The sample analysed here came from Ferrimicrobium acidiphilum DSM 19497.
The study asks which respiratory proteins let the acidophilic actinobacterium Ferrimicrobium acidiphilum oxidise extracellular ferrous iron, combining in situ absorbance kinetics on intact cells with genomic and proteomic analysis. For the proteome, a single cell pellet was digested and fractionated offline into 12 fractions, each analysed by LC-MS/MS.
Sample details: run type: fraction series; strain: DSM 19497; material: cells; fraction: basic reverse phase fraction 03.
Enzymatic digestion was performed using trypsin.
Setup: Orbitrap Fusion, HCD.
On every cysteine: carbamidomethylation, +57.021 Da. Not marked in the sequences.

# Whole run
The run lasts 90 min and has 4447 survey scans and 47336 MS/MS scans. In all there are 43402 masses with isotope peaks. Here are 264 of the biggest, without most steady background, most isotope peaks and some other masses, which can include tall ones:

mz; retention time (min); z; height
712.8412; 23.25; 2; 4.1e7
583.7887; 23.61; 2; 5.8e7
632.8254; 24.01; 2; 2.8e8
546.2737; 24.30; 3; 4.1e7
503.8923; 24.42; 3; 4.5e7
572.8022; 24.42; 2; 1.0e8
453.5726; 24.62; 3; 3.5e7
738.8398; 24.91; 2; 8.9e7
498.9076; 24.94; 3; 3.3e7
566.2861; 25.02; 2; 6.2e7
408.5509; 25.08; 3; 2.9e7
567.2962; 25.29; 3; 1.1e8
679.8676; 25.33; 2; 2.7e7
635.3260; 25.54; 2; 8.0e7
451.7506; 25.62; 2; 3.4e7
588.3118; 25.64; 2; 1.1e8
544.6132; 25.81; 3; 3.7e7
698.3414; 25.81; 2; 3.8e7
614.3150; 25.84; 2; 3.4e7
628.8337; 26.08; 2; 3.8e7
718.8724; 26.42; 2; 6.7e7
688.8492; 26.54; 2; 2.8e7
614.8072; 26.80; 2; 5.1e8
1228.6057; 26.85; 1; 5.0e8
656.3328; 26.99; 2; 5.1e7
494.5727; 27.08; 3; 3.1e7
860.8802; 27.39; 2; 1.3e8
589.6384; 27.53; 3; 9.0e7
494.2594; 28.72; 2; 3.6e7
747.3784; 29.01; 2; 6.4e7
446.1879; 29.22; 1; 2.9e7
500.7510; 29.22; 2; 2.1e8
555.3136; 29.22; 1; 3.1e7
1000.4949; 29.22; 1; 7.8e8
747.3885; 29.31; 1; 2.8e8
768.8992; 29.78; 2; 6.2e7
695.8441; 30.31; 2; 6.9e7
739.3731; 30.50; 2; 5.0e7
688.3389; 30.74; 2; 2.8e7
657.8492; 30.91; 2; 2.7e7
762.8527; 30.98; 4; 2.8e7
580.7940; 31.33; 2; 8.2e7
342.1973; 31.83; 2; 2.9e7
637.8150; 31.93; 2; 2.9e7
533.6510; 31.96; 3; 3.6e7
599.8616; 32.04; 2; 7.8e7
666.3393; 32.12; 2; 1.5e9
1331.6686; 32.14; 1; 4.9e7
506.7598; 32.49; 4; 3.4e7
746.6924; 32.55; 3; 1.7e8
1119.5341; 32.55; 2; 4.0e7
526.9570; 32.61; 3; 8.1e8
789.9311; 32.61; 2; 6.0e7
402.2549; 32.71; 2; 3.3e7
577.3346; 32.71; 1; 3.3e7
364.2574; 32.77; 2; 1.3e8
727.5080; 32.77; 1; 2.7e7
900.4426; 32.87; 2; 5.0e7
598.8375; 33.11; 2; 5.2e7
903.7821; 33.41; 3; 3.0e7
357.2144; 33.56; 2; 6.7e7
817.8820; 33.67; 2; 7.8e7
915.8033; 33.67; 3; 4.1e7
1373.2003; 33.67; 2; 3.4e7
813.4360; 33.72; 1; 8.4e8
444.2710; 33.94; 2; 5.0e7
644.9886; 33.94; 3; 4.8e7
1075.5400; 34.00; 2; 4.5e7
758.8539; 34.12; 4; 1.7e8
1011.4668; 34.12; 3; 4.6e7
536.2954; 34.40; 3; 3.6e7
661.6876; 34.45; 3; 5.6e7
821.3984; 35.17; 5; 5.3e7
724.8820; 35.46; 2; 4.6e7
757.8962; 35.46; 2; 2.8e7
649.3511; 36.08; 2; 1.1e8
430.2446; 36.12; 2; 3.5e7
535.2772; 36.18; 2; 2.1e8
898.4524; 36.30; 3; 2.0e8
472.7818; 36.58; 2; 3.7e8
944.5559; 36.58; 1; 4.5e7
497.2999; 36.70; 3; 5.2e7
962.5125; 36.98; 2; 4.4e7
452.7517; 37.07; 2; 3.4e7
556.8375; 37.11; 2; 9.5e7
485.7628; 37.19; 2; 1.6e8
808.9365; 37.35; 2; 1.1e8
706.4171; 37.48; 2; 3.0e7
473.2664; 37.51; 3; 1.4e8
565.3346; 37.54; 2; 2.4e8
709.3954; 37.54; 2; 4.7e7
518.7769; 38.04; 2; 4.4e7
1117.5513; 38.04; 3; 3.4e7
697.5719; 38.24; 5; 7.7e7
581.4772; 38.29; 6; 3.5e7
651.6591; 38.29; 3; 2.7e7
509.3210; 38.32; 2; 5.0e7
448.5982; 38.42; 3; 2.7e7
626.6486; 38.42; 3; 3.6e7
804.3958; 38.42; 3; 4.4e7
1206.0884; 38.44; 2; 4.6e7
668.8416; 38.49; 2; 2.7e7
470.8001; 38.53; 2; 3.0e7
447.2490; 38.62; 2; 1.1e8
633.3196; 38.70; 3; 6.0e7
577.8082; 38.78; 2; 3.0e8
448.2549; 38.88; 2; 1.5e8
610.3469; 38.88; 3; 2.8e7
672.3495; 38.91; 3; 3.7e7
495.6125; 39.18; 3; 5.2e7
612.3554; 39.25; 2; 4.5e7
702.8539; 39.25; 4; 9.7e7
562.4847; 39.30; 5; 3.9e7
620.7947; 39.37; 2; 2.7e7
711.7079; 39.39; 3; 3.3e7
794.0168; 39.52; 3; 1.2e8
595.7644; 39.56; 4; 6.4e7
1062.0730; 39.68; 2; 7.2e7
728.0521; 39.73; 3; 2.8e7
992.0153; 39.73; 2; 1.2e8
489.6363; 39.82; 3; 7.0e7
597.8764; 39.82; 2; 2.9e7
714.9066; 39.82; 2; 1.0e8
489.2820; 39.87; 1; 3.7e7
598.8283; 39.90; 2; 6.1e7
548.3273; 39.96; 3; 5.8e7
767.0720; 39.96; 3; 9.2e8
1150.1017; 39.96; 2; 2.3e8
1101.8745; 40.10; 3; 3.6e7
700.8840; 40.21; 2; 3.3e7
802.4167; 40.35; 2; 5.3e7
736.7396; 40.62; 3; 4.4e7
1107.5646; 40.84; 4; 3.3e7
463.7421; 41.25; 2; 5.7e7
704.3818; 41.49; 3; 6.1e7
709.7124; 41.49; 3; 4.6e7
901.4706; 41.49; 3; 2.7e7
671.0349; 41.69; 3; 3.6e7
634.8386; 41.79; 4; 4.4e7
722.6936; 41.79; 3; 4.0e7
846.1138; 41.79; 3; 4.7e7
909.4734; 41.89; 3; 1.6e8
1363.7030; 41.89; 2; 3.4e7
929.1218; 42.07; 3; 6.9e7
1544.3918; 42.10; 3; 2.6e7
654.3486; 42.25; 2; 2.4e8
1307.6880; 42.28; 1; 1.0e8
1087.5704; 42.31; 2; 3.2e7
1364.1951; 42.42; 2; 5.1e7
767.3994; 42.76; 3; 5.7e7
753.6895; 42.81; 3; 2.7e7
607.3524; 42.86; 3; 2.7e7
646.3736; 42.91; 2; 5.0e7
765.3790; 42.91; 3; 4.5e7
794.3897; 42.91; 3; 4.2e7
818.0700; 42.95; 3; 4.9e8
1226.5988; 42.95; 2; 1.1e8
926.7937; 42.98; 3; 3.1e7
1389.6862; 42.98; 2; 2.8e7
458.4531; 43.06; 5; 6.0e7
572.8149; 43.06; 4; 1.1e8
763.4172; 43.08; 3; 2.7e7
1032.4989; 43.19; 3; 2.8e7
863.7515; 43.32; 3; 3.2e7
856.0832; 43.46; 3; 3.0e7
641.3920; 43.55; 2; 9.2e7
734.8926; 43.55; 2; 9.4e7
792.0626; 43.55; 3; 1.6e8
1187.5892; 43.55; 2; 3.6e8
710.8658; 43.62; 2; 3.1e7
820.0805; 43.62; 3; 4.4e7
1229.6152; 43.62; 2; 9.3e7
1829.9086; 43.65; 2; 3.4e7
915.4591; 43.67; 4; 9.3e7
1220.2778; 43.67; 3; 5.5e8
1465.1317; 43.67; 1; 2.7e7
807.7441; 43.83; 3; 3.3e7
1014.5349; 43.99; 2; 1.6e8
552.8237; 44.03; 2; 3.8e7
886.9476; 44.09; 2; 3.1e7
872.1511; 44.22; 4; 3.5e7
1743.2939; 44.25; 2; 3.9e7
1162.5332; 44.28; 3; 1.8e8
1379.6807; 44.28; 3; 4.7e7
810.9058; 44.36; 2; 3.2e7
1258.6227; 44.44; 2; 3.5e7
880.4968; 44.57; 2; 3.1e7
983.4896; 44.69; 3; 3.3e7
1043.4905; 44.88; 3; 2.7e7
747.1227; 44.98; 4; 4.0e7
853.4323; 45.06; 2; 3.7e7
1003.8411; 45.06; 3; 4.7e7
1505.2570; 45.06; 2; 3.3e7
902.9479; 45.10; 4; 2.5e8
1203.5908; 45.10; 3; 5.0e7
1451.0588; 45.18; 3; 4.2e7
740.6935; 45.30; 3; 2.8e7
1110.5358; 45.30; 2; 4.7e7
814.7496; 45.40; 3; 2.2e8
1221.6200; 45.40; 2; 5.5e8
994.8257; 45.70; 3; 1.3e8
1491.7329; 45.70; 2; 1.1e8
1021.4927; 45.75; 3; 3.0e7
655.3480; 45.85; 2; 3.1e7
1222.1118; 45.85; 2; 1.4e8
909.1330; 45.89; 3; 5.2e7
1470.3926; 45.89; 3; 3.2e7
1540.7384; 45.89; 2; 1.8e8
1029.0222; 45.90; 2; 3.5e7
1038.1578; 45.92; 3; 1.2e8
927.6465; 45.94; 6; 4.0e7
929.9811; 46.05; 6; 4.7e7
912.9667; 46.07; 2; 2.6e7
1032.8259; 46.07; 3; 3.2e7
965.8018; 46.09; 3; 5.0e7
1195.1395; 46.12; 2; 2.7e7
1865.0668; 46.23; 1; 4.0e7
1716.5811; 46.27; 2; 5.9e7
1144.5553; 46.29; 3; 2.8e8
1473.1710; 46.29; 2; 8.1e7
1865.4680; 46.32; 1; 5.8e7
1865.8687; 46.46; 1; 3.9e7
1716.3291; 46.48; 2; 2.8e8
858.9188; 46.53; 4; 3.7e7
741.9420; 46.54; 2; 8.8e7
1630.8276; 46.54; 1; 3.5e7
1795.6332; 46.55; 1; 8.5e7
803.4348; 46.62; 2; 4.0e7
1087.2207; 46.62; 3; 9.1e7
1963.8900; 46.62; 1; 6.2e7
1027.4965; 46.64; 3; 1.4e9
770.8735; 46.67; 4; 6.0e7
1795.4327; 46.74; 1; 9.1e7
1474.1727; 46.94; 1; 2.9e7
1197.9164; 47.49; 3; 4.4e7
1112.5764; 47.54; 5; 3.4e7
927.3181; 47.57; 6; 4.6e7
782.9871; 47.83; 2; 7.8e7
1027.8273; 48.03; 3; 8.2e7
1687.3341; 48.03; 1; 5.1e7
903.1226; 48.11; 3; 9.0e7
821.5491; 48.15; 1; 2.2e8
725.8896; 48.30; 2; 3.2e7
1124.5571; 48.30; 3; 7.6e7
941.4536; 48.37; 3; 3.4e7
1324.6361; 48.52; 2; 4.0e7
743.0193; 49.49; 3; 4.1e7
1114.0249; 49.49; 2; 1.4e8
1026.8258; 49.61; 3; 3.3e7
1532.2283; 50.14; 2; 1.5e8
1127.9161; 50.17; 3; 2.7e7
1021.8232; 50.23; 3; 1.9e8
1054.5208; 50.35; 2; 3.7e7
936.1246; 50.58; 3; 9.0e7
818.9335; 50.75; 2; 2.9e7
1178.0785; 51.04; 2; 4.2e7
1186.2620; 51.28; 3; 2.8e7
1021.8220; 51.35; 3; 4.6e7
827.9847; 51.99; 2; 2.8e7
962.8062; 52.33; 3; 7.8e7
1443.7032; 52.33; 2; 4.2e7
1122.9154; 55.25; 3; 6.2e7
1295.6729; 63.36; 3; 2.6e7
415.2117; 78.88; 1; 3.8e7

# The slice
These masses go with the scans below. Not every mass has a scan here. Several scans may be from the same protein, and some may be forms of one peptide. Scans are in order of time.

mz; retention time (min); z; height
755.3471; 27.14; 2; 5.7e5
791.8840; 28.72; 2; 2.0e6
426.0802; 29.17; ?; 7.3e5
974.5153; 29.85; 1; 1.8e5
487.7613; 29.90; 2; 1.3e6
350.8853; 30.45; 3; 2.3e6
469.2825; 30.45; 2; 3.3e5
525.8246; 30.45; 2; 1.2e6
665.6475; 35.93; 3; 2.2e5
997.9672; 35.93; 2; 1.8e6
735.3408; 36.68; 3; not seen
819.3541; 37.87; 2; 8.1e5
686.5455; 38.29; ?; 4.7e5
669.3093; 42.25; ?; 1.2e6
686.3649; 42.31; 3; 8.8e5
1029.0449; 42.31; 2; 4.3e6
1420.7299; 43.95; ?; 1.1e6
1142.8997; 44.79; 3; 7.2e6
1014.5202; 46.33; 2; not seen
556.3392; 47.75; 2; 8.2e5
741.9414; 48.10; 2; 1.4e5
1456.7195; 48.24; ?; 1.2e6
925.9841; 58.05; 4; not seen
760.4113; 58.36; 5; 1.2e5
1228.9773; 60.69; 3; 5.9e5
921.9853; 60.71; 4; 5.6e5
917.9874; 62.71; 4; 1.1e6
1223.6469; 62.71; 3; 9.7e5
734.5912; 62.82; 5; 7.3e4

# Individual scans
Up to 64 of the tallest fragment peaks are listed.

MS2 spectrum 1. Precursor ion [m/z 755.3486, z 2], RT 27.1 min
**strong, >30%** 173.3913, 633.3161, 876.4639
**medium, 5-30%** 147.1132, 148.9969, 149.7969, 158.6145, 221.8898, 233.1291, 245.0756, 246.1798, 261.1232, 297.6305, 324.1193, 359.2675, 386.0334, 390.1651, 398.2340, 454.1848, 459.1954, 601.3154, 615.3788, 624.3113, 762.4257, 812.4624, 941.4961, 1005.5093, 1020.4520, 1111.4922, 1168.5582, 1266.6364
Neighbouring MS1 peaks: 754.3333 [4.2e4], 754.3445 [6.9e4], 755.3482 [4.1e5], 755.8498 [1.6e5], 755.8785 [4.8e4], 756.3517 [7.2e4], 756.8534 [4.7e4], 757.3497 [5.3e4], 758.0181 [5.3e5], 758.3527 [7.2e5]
Possible sequences:
- EDPYENM[+15.9949]GAQLVK: 0.99
Protein: Chaperonin GroEL (groEL2, A0A0D8FX83)
Fragment ions: 633.3161 -> y11^2+ | 876.4639 -> y8 | 1005.5093 -> y9 | 233.1291 -> int. PY-CO | 601.3154 -> y11-CH4SO^2+ | 812.4624 -> y8-CH4SO | 147.1132 -> y1 | 624.3113 -> y11-H2O^2+ | 615.3788 -> y6 | 1168.5582 -> y10 | 324.1193 -> b3-H2O | 359.2675 -> y3 | 762.4257 -> y7 | 261.1232 -> int. PY | 390.1651 -> int. PYE | 245.0756 -> b2 | 246.1798 -> y2

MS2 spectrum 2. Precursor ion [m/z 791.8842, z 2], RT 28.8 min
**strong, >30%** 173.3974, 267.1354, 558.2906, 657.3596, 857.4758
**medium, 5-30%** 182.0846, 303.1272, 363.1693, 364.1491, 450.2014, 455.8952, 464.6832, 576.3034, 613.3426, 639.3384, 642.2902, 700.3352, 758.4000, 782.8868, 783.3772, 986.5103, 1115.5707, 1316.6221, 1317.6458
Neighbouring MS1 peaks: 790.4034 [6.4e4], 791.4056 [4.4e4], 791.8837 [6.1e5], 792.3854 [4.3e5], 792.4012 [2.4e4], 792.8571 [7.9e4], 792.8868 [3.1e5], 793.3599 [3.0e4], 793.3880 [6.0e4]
Possible sequences:
- VGKDGTVTVEESNTF: 0.99
Protein: Chaperonin GroEL (groEL2, A0A0D8FX83)
Fragment ions: 857.4758 -> b9 | 657.3596 -> b7 | 267.1354 -> y2 | 558.2906 -> b6 | 1316.6221 -> b13 | 758.4000 -> b8 | 783.3772 -> prec-NH3^2+ | 450.2014 -> y4-H2O | 986.5103 -> b10 | 782.8868 -> prec-H2O^2+ | 639.3384 -> b7-H2O | 364.1491 -> y3-NH3 | 1115.5707 -> b11 | 700.3352 -> b14-H2O^2+ | 363.1693 -> y3-H2O

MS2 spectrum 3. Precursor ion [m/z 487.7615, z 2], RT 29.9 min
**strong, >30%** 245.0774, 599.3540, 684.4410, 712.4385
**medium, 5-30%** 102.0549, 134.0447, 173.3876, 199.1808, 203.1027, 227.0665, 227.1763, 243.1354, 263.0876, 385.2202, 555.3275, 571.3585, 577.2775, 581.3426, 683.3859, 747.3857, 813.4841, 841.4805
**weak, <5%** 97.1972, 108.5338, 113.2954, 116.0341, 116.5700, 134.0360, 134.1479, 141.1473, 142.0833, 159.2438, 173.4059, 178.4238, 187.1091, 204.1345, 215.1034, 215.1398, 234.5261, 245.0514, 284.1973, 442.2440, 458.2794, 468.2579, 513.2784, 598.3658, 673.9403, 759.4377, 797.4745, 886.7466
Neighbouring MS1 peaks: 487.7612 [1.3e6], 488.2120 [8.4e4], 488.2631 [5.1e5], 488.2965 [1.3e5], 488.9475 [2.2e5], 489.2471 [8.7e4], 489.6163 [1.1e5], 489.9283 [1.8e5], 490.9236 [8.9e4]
Possible sequences:
- RLDTIIED: 0.95
Protein: 3-hydroxybutyryl-CoA dehydrogenase (fadB21, A0A0D8FYK9)
Fragment ions: 599.3540 -> b5 | 712.4385 -> b6 | 245.0774 -> y2-H2O | 684.4410 -> a6 | 134.0447 -> y1 | 571.3585 -> a5 | 841.4805 -> b7 | 199.1808 -> int. II-CO | 102.0549 -> imm E | 263.0876 -> y2 | 385.2202 -> b3 | 243.1354 -> int. IE | 813.4841 -> a7 | 581.3426 -> b5-H2O | 227.1763 -> int. II | 215.1398 -> int. TI | 468.2579 -> b4-H2O | 116.0341 -> y1-H2O

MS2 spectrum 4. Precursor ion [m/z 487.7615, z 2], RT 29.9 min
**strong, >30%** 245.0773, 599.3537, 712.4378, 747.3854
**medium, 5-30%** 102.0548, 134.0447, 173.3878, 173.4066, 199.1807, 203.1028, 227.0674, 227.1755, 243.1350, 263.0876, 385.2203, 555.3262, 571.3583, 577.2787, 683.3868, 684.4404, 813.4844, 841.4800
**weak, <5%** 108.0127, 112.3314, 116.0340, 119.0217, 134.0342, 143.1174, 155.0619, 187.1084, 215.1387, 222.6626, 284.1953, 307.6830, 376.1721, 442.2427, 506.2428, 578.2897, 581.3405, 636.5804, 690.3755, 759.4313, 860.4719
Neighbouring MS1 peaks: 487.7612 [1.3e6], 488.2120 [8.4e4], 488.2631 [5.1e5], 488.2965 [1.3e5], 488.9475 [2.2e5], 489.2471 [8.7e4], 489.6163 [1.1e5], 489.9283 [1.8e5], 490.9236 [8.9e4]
The same precursor as scan 3 and at about the same time. Shared peaks include that scan's b3, b5, b6, b7, y1 and y2.
Possible sequences:
- RLDTIIED: 0.95
Protein: 3-hydroxybutyryl-CoA dehydrogenase (fadB21, A0A0D8FYK9)
Fragment ions: 599.3537 -> b5 | 712.4378 -> b6 | 245.0773 -> y2-H2O | 684.4404 -> a6 | 841.4800 -> b7 | 134.0447 -> y1 | 199.1807 -> int. II-CO | 243.1350 -> int. IE | 102.0548 -> imm E | 571.3583 -> a5 | 263.0876 -> y2 | 813.4844 -> a7 | 227.1755 -> int. II | 385.2203 -> b3 | 376.1721 -> y3 | 581.3405 -> b5-H2O | 215.1387 -> int. TI | 116.0340 -> y1-H2O

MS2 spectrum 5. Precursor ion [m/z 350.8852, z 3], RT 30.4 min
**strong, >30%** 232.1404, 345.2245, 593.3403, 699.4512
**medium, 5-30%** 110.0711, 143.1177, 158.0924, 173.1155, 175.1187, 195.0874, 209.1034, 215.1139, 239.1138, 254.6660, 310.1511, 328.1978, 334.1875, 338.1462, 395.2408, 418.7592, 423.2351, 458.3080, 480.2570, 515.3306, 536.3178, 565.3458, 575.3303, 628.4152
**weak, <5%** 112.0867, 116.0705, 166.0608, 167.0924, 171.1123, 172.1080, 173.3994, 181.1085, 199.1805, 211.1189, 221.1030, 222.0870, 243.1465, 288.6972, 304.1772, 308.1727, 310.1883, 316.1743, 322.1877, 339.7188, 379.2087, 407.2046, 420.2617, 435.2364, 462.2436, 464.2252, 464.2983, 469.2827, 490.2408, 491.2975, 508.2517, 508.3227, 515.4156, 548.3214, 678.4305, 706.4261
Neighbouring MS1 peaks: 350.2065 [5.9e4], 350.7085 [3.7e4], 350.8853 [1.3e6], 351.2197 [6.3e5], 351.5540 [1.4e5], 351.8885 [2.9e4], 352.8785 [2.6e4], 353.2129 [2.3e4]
Possible sequences:
- ITHALGILGR: 0.99
Protein: 1-acyl-sn-glycerol-3-phosphate acyltransferase (plsC1, A0A0D8FU43)
Fragment ions: 345.2245 -> y3 | 232.1404 -> y2 | 593.3403 -> b6 | 699.4512 -> y7 | 515.3306 -> y5 | 175.1187 -> y1 | 239.1138 -> int. TH | 423.2351 -> b4 | 310.1511 -> int. THA | 628.4152 -> y6 | 215.1139 -> y2-NH3 | 110.0711 -> imm H | 565.3458 -> a6 | 395.2408 -> a4 | 209.1034 -> int. HA | 328.1978 -> y3-NH3 | 143.1177 -> int. LG-CO | 418.7592 -> y8^2+ | 158.0924 -> y1-NH3 | 458.3080 -> y4 | 575.3303 -> b6-H2O | 173.1155 -> y3^2+ | 334.1875 -> b3-H2O | 536.3178 -> b5 | 379.2087 -> int. HALG | 706.4261 -> b7 | 469.2827 -> y9^2+ | 171.1123 -> int. LG | 678.4305 -> a7 | 221.1030 -> int. TH-H2O | 211.1189 -> int. TH-CO | 112.0867 -> imm R-NH3 | 508.3227 -> a5 | 181.1085 -> int. HA-CO | 322.1877 -> int. HAL

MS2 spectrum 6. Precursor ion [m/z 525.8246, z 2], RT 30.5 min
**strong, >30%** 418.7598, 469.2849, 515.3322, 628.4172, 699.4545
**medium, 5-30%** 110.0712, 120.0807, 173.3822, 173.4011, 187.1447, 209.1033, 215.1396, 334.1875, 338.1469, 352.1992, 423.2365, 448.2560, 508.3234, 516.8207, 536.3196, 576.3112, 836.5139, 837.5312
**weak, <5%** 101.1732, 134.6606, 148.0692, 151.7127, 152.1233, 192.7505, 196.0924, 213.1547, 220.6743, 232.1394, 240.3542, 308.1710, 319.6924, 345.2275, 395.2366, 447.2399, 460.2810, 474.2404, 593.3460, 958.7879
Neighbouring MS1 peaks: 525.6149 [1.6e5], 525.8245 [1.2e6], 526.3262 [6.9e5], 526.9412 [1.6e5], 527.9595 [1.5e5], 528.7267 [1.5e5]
Same neutral mass as scan 5, at another charge and at about the same time. Recurring here: that scan's b6, y2, y3, y5, y6, y7, y8^2+ and y9^2+.
Possible sequences:
- ITHALGILGR: 0.99
Protein: 1-acyl-sn-glycerol-3-phosphate acyltransferase (plsC1, A0A0D8FU43)
Fragment ions: 418.7598 -> y8^2+ | 699.4545 -> y7 | 628.4172 -> y6 | 469.2849 -> y9^2+ | 515.3322 -> y5 | 836.5139 -> y8 | 423.2365 -> b4 | 352.1992 -> b3 | 209.1033 -> int. HA | 536.3196 -> b5 | 110.0712 -> imm H | 334.1875 -> b3-H2O | 187.1447 -> a2 | 516.8207 -> prec-H2O^2+ | 215.1396 -> b2 | 508.3234 -> a5 | 460.2810 -> y9-H2O^2+ | 593.3460 -> b6 | 345.2275 -> y3 | 232.1394 -> y2

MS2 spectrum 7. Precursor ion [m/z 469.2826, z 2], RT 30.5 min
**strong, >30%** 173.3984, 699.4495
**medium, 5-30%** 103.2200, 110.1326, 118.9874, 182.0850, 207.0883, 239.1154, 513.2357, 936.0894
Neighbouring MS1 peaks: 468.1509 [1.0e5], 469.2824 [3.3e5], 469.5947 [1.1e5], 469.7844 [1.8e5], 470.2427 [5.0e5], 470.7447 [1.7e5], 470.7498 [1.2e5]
Possible sequences:
- THALGILGR: 0.50
Protein: 1-acyl-sn-glycerol-3-phosphate acyltransferase (plsC1, A0A0D8FU43), if the peptide is right
Fragment ions: 699.4495 -> y7 | 239.1154 -> b2

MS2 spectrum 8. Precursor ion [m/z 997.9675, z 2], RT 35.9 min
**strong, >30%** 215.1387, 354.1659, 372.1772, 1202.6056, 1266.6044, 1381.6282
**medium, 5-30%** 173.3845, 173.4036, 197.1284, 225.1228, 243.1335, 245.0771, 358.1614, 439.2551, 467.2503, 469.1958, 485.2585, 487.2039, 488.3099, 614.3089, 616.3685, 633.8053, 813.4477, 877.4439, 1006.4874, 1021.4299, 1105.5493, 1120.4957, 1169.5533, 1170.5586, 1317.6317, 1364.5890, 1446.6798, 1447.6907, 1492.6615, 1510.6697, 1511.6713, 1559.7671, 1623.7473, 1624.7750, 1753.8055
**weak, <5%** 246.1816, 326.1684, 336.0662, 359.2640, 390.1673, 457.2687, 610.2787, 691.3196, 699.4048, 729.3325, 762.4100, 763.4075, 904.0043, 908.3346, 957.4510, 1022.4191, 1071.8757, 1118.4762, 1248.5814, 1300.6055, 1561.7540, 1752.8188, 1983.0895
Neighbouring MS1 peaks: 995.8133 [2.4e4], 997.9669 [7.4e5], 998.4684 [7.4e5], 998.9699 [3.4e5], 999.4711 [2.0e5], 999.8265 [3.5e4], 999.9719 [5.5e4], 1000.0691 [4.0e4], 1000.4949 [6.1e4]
Possible sequences:
- EIELEDPYENM[+15.9949]GAQ[+0.9840]LVK: 0.99
Protein: Chaperonin GroEL (groEL2, A0A0D8FX83)
Fragment ions: 1266.6044 -> y11 | 1381.6282 -> y12 | 372.1772 -> b3 | 1202.6056 -> y11-CH4SO | 215.1387 -> a2 | 354.1659 -> b3-H2O | 243.1335 -> b2 | 1511.6713 -> y13 isotope | 1510.6697 -> y13 | 225.1228 -> b2-H2O | 633.8053 -> y11^2+ | 877.4439 -> y8 | 1317.6317 -> y12-CH4SO | 1006.4874 -> y9 | 1447.6907 -> y13-CH4SO isotope | 1446.6798 -> y13-CH4SO | 1623.7473 -> y14 | 616.3685 -> y6 | 1170.5586 -> y10 isotope | 1169.5533 -> y10 | 485.2585 -> b4 | 358.1614 -> int. LED | 467.2503 -> b4-H2O | 245.0771 -> int. ED | 487.2039 -> int. ELED | 813.4477 -> y8-CH4SO | 1364.5890 -> y12-NH3 | 1559.7671 -> y14-CH4SO | 614.3089 -> b5 | 1492.6615 -> y13-H2O | 1105.5493 -> y10-CH4SO | 488.3099 -> y4 | 729.3325 -> b6 | 691.3196 -> y12^2+ | 699.4048 -> y7-CH4SO | 763.4075 -> y7 | 390.1673 -> int. PYE | 1248.5814 -> y11-H2O | 246.1816 -> y2 | 457.2687 -> a4 | 1752.8188 -> y15 | 359.2640 -> y3 | 1118.4762 -> b9

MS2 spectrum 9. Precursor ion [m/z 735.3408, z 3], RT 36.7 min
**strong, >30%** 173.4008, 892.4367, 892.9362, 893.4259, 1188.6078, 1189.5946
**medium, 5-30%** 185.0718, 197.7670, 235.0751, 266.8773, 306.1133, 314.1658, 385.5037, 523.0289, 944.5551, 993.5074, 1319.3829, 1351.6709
Possible sequences:
- SM[+15.9949]ANPTFSYGPNSFFQHVR via the M+1 peak: 0.90
Protein: 2-phospho-L-lactate guanylyltransferase (cofC, A0A0D8FYK8)
Fragment ions: 892.9362 -> y15^2+ isotope | 892.4367 -> y15^2+ | 1188.6078 -> y10 | 1351.6709 -> y11 | 306.1133 -> b3 | 235.0751 -> b2

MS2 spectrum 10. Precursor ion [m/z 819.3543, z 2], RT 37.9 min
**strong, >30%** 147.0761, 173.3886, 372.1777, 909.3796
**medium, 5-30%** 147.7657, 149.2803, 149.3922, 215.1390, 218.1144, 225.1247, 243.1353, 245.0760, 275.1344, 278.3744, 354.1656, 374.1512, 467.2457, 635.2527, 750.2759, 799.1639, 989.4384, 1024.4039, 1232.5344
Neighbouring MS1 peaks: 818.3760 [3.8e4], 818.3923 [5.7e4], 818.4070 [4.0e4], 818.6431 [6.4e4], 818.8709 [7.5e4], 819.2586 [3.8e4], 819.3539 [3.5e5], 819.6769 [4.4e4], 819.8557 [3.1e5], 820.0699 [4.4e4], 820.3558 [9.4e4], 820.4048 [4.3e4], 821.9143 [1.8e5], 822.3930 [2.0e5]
Against scan 8, this peptide measures about 357.23 Da lighter. Recurring here: that scan's b2 and b3. Shifted by that mass: scan 8's y11 to 909.3796 (y8 here), y12 to 1024.4039 (y9 here).
Possible sequences:
- EIELEDPYENMGAQ: 0.99
Protein: Chaperonin GroEL (groEL2, A0A0D8FX83)
Fragment ions: 147.0761 -> y1 | 909.3796 -> y8 | 372.1777 -> b3 | 1232.5344 -> b10 | 218.1144 -> y2 | 275.1344 -> y3 | 635.2527 -> int. PYENM | 354.1656 -> b3-H2O | 225.1247 -> b2-H2O | 989.4384 -> b8 | 215.1390 -> a2 | 374.1512 -> int. NMGA | 1024.4039 -> y9 | 243.1353 -> b2 | 245.0760 -> int. ED | 467.2457 -> b4-H2O

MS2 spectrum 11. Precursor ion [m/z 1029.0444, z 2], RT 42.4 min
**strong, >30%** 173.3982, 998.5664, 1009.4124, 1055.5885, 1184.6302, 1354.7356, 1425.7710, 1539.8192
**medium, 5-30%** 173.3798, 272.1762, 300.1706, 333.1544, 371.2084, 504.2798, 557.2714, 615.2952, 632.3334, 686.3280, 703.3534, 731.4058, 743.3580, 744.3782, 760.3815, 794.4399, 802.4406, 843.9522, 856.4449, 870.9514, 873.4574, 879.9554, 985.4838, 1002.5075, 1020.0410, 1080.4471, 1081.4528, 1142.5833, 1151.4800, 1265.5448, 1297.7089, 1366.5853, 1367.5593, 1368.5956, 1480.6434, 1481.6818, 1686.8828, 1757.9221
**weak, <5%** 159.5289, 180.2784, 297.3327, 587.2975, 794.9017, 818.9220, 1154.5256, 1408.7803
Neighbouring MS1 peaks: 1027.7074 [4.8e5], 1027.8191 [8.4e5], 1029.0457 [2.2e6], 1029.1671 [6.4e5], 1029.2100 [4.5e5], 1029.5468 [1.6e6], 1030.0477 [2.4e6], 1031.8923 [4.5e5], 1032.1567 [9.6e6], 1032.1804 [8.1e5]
Possible sequences:
- WIAFNAGLEGPVAVQTVER: 0.99
Protein: Chaperonin GroEL (groEL2, A0A0D8FX83)
Fragment ions: 1055.5885 -> y10 | 1354.7356 -> y13 | 1184.6302 -> y11 | 1425.7710 -> b14 | 1539.8192 -> y15 | 998.5664 -> y9 | 632.3334 -> y5 | 1757.9221 -> y17 | 1686.8828 -> y16 | 1297.7089 -> y12 | 272.1762 -> a2 | 802.4406 -> y7 | 371.2084 -> b3 | 300.1706 -> b2 | 731.4058 -> y6 | 1020.0410 -> prec-H2O^2+ | 856.4449 -> b8-NH3 | 1002.5075 -> b9 | 743.3580 -> b7-NH3 | 703.3534 -> b6 | 686.3280 -> b6-NH3 | 985.4838 -> b9-NH3 | 615.2952 -> b5-NH3 | 873.4574 -> b8 | 504.2798 -> y4 | 843.9522 -> y16^2+ | 870.9514 -> y17-NH3^2+ | 333.1544 -> int. AFN | 760.3815 -> b7

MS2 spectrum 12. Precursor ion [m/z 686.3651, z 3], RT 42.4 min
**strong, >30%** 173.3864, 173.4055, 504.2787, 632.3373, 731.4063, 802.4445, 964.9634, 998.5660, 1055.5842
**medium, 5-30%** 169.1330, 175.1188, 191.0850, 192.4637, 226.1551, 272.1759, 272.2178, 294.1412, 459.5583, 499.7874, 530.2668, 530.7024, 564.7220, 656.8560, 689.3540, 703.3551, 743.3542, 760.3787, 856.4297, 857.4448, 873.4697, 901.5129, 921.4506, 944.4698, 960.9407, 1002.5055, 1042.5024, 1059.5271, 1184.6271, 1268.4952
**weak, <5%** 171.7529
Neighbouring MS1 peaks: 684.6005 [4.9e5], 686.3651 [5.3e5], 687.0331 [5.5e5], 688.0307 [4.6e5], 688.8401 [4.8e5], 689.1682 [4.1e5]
The same neutral mass as scan 11, at another charge and at about the same time. Shared peaks include that scan's b9, y4, y5, y6, y7, y9, y10 and y11.
Possible sequences:
- WIAFNAGLEGPVAVQTVER: 0.99
Protein: Chaperonin GroEL (groEL2, A0A0D8FX83)
Fragment ions: 802.4445 -> y7 | 632.3373 -> y5 | 731.4063 -> y6 | 998.5660 -> y9 | 1055.5842 -> y10 | 504.2787 -> y4 | 1059.5271 -> b10 | 499.7874 -> y9^2+ | 743.3542 -> b7-NH3 | 760.3787 -> b7 | 272.1759 -> a2 | 1184.6271 -> y11 | 873.4697 -> b8 | 901.5129 -> y8 | 1042.5024 -> b10-NH3 | 703.3551 -> b6 | 1002.5055 -> b9 | 175.1188 -> y1 | 856.4297 -> b8-NH3

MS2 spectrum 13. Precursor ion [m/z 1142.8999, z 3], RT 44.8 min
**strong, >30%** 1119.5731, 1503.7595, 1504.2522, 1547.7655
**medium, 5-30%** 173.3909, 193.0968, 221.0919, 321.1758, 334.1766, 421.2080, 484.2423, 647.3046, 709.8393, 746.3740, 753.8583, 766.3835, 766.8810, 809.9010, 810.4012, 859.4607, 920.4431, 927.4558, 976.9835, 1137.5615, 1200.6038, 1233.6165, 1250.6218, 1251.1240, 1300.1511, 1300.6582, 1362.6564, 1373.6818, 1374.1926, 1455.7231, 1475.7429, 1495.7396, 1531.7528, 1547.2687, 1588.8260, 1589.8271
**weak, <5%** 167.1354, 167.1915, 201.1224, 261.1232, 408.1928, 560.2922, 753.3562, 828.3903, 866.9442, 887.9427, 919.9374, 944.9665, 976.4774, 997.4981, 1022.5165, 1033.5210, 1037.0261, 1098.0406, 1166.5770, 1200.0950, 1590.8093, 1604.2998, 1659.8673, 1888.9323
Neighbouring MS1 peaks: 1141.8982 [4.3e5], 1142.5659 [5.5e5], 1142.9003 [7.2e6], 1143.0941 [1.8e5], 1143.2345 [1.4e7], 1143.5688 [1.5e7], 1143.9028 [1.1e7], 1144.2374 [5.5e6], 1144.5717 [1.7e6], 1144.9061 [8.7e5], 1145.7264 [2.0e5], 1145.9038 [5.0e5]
Possible sequences:
- GYLSPYFVTNPDRQEAILENPYIVYYSSK: 0.99
Protein: Chaperonin GroEL (groEL2, A0A0D8FX83)
Fragment ions: 1504.2522 -> y25^2+ isotope | 1119.5731 -> y9 | 1547.7655 -> y26^2+ isotope | 1503.7595 -> y25^2+ | 1251.1240 -> y21^2+ isotope | 1233.6165 -> y10 | 1362.6564 -> y11 | 1475.7429 -> y12 | 1300.6582 -> y22^2+ isotope | 1374.1926 -> y23^2+ isotope | 421.2080 -> b4 | 334.1766 -> b3 | 647.3046 -> y5 | 1250.6218 -> y21^2+ | 1547.2687 -> y26^2+ | 746.3740 -> y6 | 221.0919 -> b2 | 193.0968 -> a2 | 1200.6038 -> y20^2+ isotope | 1300.1511 -> y22^2+ | 976.9835 -> b17^2+ isotope | 920.4431 -> b16^2+ isotope | 1589.8271 -> y13 isotope | 484.2423 -> y4 | 1373.6818 -> y23^2+ | 1588.8260 -> y13 | 927.4558 -> b8 | 321.1758 -> y3 | 859.4607 -> y7 | 919.9374 -> b16^2+ | 560.2922 -> y9^2+ | 1200.0950 -> y20^2+ | 976.4774 -> b17^2+ | 201.1224 -> int. LS | 408.1928 -> int. PYF | 828.3903 -> b7 | 1022.5165 -> y8 | 1659.8673 -> y14 | 1037.0261 -> y17^2+ | 261.1232 -> int. PY

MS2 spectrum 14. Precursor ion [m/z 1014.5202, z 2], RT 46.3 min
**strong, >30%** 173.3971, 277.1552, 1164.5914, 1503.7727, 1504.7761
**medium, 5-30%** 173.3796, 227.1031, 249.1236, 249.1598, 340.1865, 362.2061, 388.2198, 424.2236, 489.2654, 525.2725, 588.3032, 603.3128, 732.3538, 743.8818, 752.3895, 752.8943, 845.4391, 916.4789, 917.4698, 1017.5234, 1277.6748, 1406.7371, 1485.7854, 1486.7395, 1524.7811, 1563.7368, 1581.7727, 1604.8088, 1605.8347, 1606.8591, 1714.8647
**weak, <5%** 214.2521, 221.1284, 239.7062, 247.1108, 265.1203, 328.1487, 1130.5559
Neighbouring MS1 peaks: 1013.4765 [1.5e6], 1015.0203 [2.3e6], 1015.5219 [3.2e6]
Possible sequences:
- YLFTPEIFTAIENTPSGK: 0.99
Protein: UTP--glucose-1-phosphate uridylyltransferase (gtaB, A0A0D8FWZ8)
Fragment ions: 1504.7761 -> y14 isotope | 1503.7727 -> y14 | 1164.5914 -> y11 | 277.1552 -> b2 | 249.1598 -> a2 | 388.2198 -> y4 | 1017.5234 -> y10 | 916.4789 -> y9 | 845.4391 -> y8 | 424.2236 -> b3 | 603.3128 -> y6 | 249.1236 -> int. FT | 732.3538 -> y7 | 525.2725 -> b4 | 227.1031 -> int. PE | 743.8818 -> y14-NH3^2+ | 1604.8088 -> y15 | 1277.6748 -> y12 | 1486.7395 -> y14-NH3 | 489.2654 -> y5 | 340.1865 -> int. PEI | 752.3895 -> y14^2+ | 588.3032 -> int. PEIFT | 362.2061 -> int. LFT | 328.1487 -> int. TPE | 221.1284 -> int. FT-CO

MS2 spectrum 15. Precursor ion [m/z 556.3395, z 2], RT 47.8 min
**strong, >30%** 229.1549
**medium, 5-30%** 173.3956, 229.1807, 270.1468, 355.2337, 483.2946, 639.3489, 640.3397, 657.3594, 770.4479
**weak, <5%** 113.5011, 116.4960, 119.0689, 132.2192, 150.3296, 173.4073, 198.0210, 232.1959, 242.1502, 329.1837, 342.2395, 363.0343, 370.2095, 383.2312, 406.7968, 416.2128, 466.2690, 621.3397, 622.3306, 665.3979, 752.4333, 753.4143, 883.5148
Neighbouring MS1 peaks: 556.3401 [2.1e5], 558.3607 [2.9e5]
Possible sequences:
- ISSIQQLLPL: 0.80
Protein: Chaperonin GroEL (groEL2, A0A0D8FX83), if the peptide is right
Fragment ions: 229.1549 -> y2 | 657.3594 -> b6 | 770.4479 -> b7 | 639.3489 -> b6-H2O | 640.3397 -> b6-NH3 | 483.2946 -> int. IQQL | 355.2337 -> int. QLL | 270.1468 -> b3-H2O | 752.4333 -> b7-H2O | 416.2128 -> int. SSIQ | 753.4143 -> b7-NH3 | 370.2095 -> int. IQQ | 383.2312 -> b4-H2O | 342.2395 -> y3 | 329.1837 -> int. SIQ | 242.1502 -> int. IQ

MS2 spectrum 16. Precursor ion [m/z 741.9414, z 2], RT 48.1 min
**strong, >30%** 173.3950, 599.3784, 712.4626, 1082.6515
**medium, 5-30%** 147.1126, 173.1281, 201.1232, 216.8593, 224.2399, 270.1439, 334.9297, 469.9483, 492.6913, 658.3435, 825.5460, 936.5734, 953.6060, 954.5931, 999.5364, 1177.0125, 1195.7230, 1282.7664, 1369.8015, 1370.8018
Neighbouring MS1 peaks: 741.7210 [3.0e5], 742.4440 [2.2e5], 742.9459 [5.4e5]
Possible sequences:
- ISSIQ[+0.9840]QLLPLLEK: 0.90
- ISSIQQ[+0.9840]LLPLLEK: 0.05
The peaks do not settle the modification site.
Protein: Chaperonin GroEL (groEL2, A0A0D8FX83)
Fragment ions (best match): 1082.6515 -> y9 | 599.3784 -> y5 | 712.4626 -> y6 | 825.5460 -> y7 | 953.6060 -> y8 | 173.1281 -> a2 | 1370.8018 -> y12 isotope | 936.5734 -> y8-NH3 | 1282.7664 -> y11 | 270.1439 -> b3-H2O | 201.1232 -> b2 | 658.3435 -> b6 | 1195.7230 -> y10 | 1369.8015 -> y12 | 147.1126 -> y1

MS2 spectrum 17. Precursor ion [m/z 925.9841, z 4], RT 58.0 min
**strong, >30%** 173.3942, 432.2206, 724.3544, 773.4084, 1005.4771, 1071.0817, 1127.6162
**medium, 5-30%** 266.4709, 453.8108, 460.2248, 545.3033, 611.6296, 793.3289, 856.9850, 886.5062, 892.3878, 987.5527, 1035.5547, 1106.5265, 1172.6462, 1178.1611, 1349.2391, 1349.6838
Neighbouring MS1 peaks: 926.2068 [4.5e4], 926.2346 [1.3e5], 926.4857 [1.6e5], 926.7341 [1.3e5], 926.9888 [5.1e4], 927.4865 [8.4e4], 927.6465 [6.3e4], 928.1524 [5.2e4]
Possible sequences:
- AM[+15.9949]LQDM[+15.9949]AVLTGGQVIAEEVGLKLENATLDLLGEAR: 0.90
Protein: Chaperonin GroEL (groEL2, A0A0D8FX83)
Fragment ions: 1071.0817 -> y20^2+ | 1127.6162 -> y21^2+ | 773.4084 -> y7 | 1005.4771 -> b9 | 432.2206 -> y4 | 892.3878 -> b8 | 1035.5547 -> y19^2+ | 987.5527 -> y9 | 545.3033 -> y5 | 1106.5265 -> b10 | 856.9850 -> y16^2+ | 793.3289 -> b7 | 1172.6462 -> y11 | 886.5062 -> y8 | 460.2248 -> b4

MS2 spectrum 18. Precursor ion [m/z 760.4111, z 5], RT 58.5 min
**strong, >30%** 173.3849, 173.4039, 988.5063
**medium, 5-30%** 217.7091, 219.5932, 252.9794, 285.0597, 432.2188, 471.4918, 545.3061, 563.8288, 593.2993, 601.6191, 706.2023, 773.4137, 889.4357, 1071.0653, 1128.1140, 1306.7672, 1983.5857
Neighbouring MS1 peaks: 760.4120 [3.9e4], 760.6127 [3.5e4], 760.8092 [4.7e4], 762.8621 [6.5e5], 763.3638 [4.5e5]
Possible sequences:
- KAMLQDMAVLTGGQVIAEEVGLKLENATLDLLGEAR via the M+1 peak: 0.60
Protein: Chaperonin GroEL (groEL2, A0A0D8FX83), if the peptide is right
Fragment ions: 988.5063 -> b9 | 432.2188 -> y4 | 773.4137 -> y7 | 889.4357 -> b8 | 545.3061 -> y5 | 1071.0653 -> y20^2+ | 593.2993 -> b11-NH3^2+ | 1128.1140 -> b22^2+

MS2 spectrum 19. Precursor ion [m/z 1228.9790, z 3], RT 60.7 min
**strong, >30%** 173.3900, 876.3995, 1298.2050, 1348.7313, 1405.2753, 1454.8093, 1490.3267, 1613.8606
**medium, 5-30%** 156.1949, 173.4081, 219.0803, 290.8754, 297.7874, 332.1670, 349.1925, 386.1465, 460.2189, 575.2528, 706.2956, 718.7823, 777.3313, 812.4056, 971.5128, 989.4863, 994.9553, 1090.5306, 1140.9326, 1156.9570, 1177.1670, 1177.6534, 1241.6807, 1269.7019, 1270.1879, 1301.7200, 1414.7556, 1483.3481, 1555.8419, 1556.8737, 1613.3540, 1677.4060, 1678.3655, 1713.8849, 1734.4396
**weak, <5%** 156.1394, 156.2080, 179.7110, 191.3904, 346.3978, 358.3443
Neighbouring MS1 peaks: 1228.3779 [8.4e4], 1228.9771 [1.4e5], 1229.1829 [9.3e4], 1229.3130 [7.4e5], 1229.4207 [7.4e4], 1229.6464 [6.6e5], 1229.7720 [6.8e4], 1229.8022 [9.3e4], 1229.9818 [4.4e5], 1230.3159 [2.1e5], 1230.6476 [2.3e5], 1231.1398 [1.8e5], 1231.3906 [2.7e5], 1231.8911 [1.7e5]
Relative to scan 17, this peptide measures about 15.99 Da lighter. Recurring here: scan 17's b4. Shifted by that mass: scan 17's b7 to 777.3313, b8 to 876.3995, b9 to 989.4863, b10 to 1090.5306.
Possible sequences:
- AM[+15.9949]LQDMAVLTGGQVIAEEVGLKLENATLDLLGEAR: 0.90
Protein: Chaperonin GroEL (groEL2, A0A0D8FX83)
Fragment ions: 1405.2753 -> y27^2+ | 1348.7313 -> y26^2+ | 1298.2050 -> y25^2+ | 1454.8093 -> y28^2+ | 1613.8606 -> y31^2+ isotope | 1490.3267 -> y29^2+ | 876.3995 -> b8 | 1613.3540 -> y31^2+ | 777.3313 -> b7 | 1269.7019 -> y24^2+ | 1555.8419 -> y30^2+ | 989.4863 -> b9 | 1414.7556 -> y13 | 706.2956 -> b6 | 1677.4060 -> y32^2+ | 1090.5306 -> b10 | 219.0803 -> b2 | 1177.1670 -> y22^2+ | 332.1670 -> b3 | 460.2189 -> b4 | 575.2528 -> b5 | 812.4056 -> b8-CH4SO

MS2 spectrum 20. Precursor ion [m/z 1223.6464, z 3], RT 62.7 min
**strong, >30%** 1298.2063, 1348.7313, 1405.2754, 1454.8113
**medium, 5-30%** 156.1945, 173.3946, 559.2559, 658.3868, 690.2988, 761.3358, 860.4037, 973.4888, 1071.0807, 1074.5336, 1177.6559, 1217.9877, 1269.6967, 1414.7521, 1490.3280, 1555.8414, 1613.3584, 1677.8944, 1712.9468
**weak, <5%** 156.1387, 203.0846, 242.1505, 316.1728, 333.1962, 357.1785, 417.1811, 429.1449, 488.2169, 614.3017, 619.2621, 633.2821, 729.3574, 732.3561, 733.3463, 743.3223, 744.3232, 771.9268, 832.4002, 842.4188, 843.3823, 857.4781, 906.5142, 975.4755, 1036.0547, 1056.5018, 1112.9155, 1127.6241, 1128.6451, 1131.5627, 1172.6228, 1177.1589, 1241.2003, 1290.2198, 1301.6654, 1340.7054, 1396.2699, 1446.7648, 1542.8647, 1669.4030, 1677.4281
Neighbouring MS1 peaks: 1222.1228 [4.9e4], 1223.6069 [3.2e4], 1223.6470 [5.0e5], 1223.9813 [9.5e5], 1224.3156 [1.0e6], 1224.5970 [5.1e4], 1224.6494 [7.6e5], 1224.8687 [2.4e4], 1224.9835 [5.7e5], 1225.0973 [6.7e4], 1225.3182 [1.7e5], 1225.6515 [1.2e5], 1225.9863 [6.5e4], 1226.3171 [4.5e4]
Compared with scan 19, this peptide measures about 16.00 Da lighter. Shared peaks include that scan's y24^2+, y25^2+, y26^2+, y27^2+, y28^2+, y29^2+, y30^2+ and y31^2+. Moved by the same mass: that scan's b2 to 203.0846, b3 to 316.1728, b5 to 559.2559, b6 to 690.2988, b7 to 761.3358.
Possible sequences:
- AMLQDMAVLTGGQVIAEEVGLKLENATLDLLGEAR: 0.99
Protein: Chaperonin GroEL (groEL2, A0A0D8FX83)
Fragment ions: 1405.2754 -> y27^2+ | 1348.7313 -> y26^2+ | 1298.2063 -> y25^2+ | 1454.8113 -> y28^2+ | 1490.3280 -> y29^2+ | 1613.3584 -> y31^2+ | 860.4037 -> b8 | 1269.6967 -> y24^2+ | 1555.8414 -> y30^2+ | 761.3358 -> b7 | 973.4888 -> b9 | 559.2559 -> b5 | 1712.9468 -> y16 | 1074.5336 -> b10 | 1177.6559 -> y22^2+ isotope | 1217.9877 -> prec-NH3^3+ | 690.2988 -> b6 | 1071.0807 -> y20^2+ | 658.3868 -> y6 | 1414.7521 -> y13 | 1301.6654 -> y12 | 1127.6241 -> y21^2+ | 316.1728 -> b3 | 488.2169 -> int. MLQD | 771.9268 -> y14^2+ | 203.0846 -> b2 | 1241.2003 -> y23^2+ | 1172.6228 -> y11 | 357.1785 -> int. LQD | 1542.8647 -> y14 | 1396.2699 -> y27-H2O^2+ | 1177.1589 -> y22^2+ | 417.1811 -> int. DMAV | 1131.5627 -> b11 | 906.5142 -> y17^2+ | 242.1505 -> int. LQ | 743.3223 -> b7-H2O | 843.3823 -> b8-NH3

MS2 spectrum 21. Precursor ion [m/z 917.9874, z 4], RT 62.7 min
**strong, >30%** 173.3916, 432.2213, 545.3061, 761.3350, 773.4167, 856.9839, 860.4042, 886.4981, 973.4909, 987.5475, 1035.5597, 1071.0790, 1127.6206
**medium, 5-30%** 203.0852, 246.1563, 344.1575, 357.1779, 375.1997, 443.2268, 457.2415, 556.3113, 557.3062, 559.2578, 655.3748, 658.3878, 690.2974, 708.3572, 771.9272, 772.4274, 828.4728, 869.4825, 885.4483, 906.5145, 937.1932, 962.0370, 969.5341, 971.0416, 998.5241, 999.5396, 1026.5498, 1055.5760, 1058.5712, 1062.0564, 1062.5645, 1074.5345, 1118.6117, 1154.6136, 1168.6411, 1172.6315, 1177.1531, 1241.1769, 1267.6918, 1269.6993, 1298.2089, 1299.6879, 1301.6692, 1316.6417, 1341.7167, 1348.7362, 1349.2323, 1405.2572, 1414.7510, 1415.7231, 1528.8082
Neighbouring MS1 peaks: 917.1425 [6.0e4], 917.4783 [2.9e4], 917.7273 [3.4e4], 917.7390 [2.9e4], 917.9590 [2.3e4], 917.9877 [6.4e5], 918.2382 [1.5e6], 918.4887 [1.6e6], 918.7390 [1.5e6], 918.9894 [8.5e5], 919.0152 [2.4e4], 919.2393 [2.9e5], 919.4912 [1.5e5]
The same neutral mass as scan 20, at another charge and at about the same time. Recurring here: scan 20's y20^2+, y21^2+, y22^2+, y23^2+, y24^2+, y25^2+, y26^2+ and y27^2+.
Possible sequences:
- AMLQDMAVLTGGQVIAEEVGLKLENATLDLLGEAR: 0.99
Protein: Chaperonin GroEL (groEL2, A0A0D8FX83)
Fragment ions: 1127.6206 -> y21^2+ | 1071.0790 -> y20^2+ | 432.2213 -> y4 | 773.4167 -> y7 | 860.4042 -> b8 | 1035.5597 -> y19^2+ | 886.4981 -> y8 | 545.3061 -> y5 | 856.9839 -> y16^2+ | 987.5475 -> y9 | 973.4909 -> b9 | 761.3350 -> b7 | 1177.1531 -> y22^2+ | 1415.7231 -> b14 | 906.5145 -> y17^2+ | 1298.2089 -> y25^2+ | 1074.5345 -> b10 | 658.3878 -> y6 | 1349.2323 -> y26^2+ isotope | 1316.6417 -> b13 | 1172.6315 -> y11 | 971.0416 -> y18^2+ | 690.2974 -> b6 | 246.1563 -> y2 | 1062.5645 -> y20-NH3^2+ | 559.2578 -> b5 | 203.0852 -> b2 | 1348.7362 -> y26^2+ | 1058.5712 -> y10 | 1269.6993 -> y24^2+ | 1405.2572 -> y27^2+ | 344.1575 -> int. TGGQ | 1118.6117 -> y32^3+ | 1301.6692 -> y12 | 1414.7510 -> y13 | 1154.6136 -> y11-H2O | 828.4728 -> y15^2+ | 1528.8082 -> b15 | 375.1997 -> y3 | 869.4825 -> y8-NH3 | 969.5341 -> y9-H2O | 1341.7167 -> b26^2+ | 1241.1769 -> y23^2+ | 1062.0564 -> y20-H2O^2+ | 357.1779 -> int. LQD | 772.4274 -> y14^2+ isotope | 937.1932 -> y27^3+ | 1026.5498 -> y19-H2O^2+ | 1168.6411 -> y22-NH3^2+ | 962.0370 -> y18-H2O^2+ | 771.9272 -> y14^2+

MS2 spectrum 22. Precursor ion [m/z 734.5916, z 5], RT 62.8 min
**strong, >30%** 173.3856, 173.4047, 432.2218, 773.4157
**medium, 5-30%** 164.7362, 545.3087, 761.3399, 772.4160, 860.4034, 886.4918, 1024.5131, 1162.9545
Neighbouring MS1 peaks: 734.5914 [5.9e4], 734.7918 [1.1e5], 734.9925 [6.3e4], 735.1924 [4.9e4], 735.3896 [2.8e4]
The same neutral mass as scan 21, at another charge and at about the same time. Recurring here: scan 21's b7, b8, y4, y5, y7 and y8.
Possible sequences:
- AMLQDMAVLTGGQVIAEEVGLKLENATLDLLGEAR: 0.60
Protein: Chaperonin GroEL (groEL2, A0A0D8FX83), if the peptide is right
Fragment ions: 432.2218 -> y4 | 773.4157 -> y7 | 860.4034 -> b8 | 545.3087 -> y5 | 886.4918 -> y8 | 761.3399 -> b7

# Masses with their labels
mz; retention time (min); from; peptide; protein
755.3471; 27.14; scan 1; EDPYENM[+15.9949]GAQLVK; groEL2
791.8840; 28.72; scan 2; VGKDGTVTVEESNTF; groEL2
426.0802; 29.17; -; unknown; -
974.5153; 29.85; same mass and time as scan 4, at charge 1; RLDTIIED; fadB21
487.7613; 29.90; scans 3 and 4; RLDTIIED; fadB21
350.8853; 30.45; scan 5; ITHALGILGR; plsC1
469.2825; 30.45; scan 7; THALGILGR (uncertain); plsC1, if the peptide is right
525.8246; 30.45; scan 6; ITHALGILGR; plsC1
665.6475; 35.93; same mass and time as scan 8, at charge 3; EIELEDPYENM[+15.9949]GAQ[+0.9840]LVK; groEL2
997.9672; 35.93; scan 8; EIELEDPYENM[+15.9949]GAQ[+0.9840]LVK; groEL2
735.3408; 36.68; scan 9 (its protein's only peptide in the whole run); SM[+15.9949]ANPTFSYGPNSFFQHVR via the M+1 peak; cofC (rests on one peptide)
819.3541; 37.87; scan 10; EIELEDPYENMGAQ; groEL2
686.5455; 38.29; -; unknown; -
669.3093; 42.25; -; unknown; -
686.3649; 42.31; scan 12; WIAFNAGLEGPVAVQTVER; groEL2
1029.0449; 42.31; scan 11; WIAFNAGLEGPVAVQTVER; groEL2
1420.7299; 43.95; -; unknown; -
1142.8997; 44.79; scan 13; GYLSPYFVTNPDRQEAILENPYIVYYSSK; groEL2
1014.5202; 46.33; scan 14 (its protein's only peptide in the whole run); YLFTPEIFTAIENTPSGK; gtaB (rests on one peptide)
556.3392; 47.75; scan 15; ISSIQQLLPL (uncertain); groEL2, if the peptide is right
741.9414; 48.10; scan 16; ISSIQ[+0.9840]QLLPLLEK (site uncertain); groEL2
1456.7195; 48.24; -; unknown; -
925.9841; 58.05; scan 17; AM[+15.9949]LQDM[+15.9949]AVLTGGQVIAEEVGLKLENATLDLLGEAR; groEL2
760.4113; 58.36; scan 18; KAMLQDMAVLTGGQVIAEEVGLKLENATLDLLGEAR via the M+1 peak (uncertain); groEL2, if the peptide is right
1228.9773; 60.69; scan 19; AM[+15.9949]LQDMAVLTGGQVIAEEVGLKLENATLDLLGEAR; groEL2
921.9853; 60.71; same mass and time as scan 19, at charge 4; AM[+15.9949]LQDMAVLTGGQVIAEEVGLKLENATLDLLGEAR; groEL2
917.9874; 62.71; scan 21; AMLQDMAVLTGGQVIAEEVGLKLENATLDLLGEAR; groEL2
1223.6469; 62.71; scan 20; AMLQDMAVLTGGQVIAEEVGLKLENATLDLLGEAR; groEL2
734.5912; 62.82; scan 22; AMLQDMAVLTGGQVIAEEVGLKLENATLDLLGEAR (uncertain); groEL2, if the peptide is right

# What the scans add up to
- Scans 1, 2, 8, 10, 11, 12, 13, 16, 17, 19, 20 and 21: 8 peptides of Chaperonin GroEL (groEL2, A0A0D8FX83). These scans cover residues 58-74, 167-181, 196-237, 285-319 and 452-470 of its 550 residues. Scans 15, 18 and 22 may belong here too.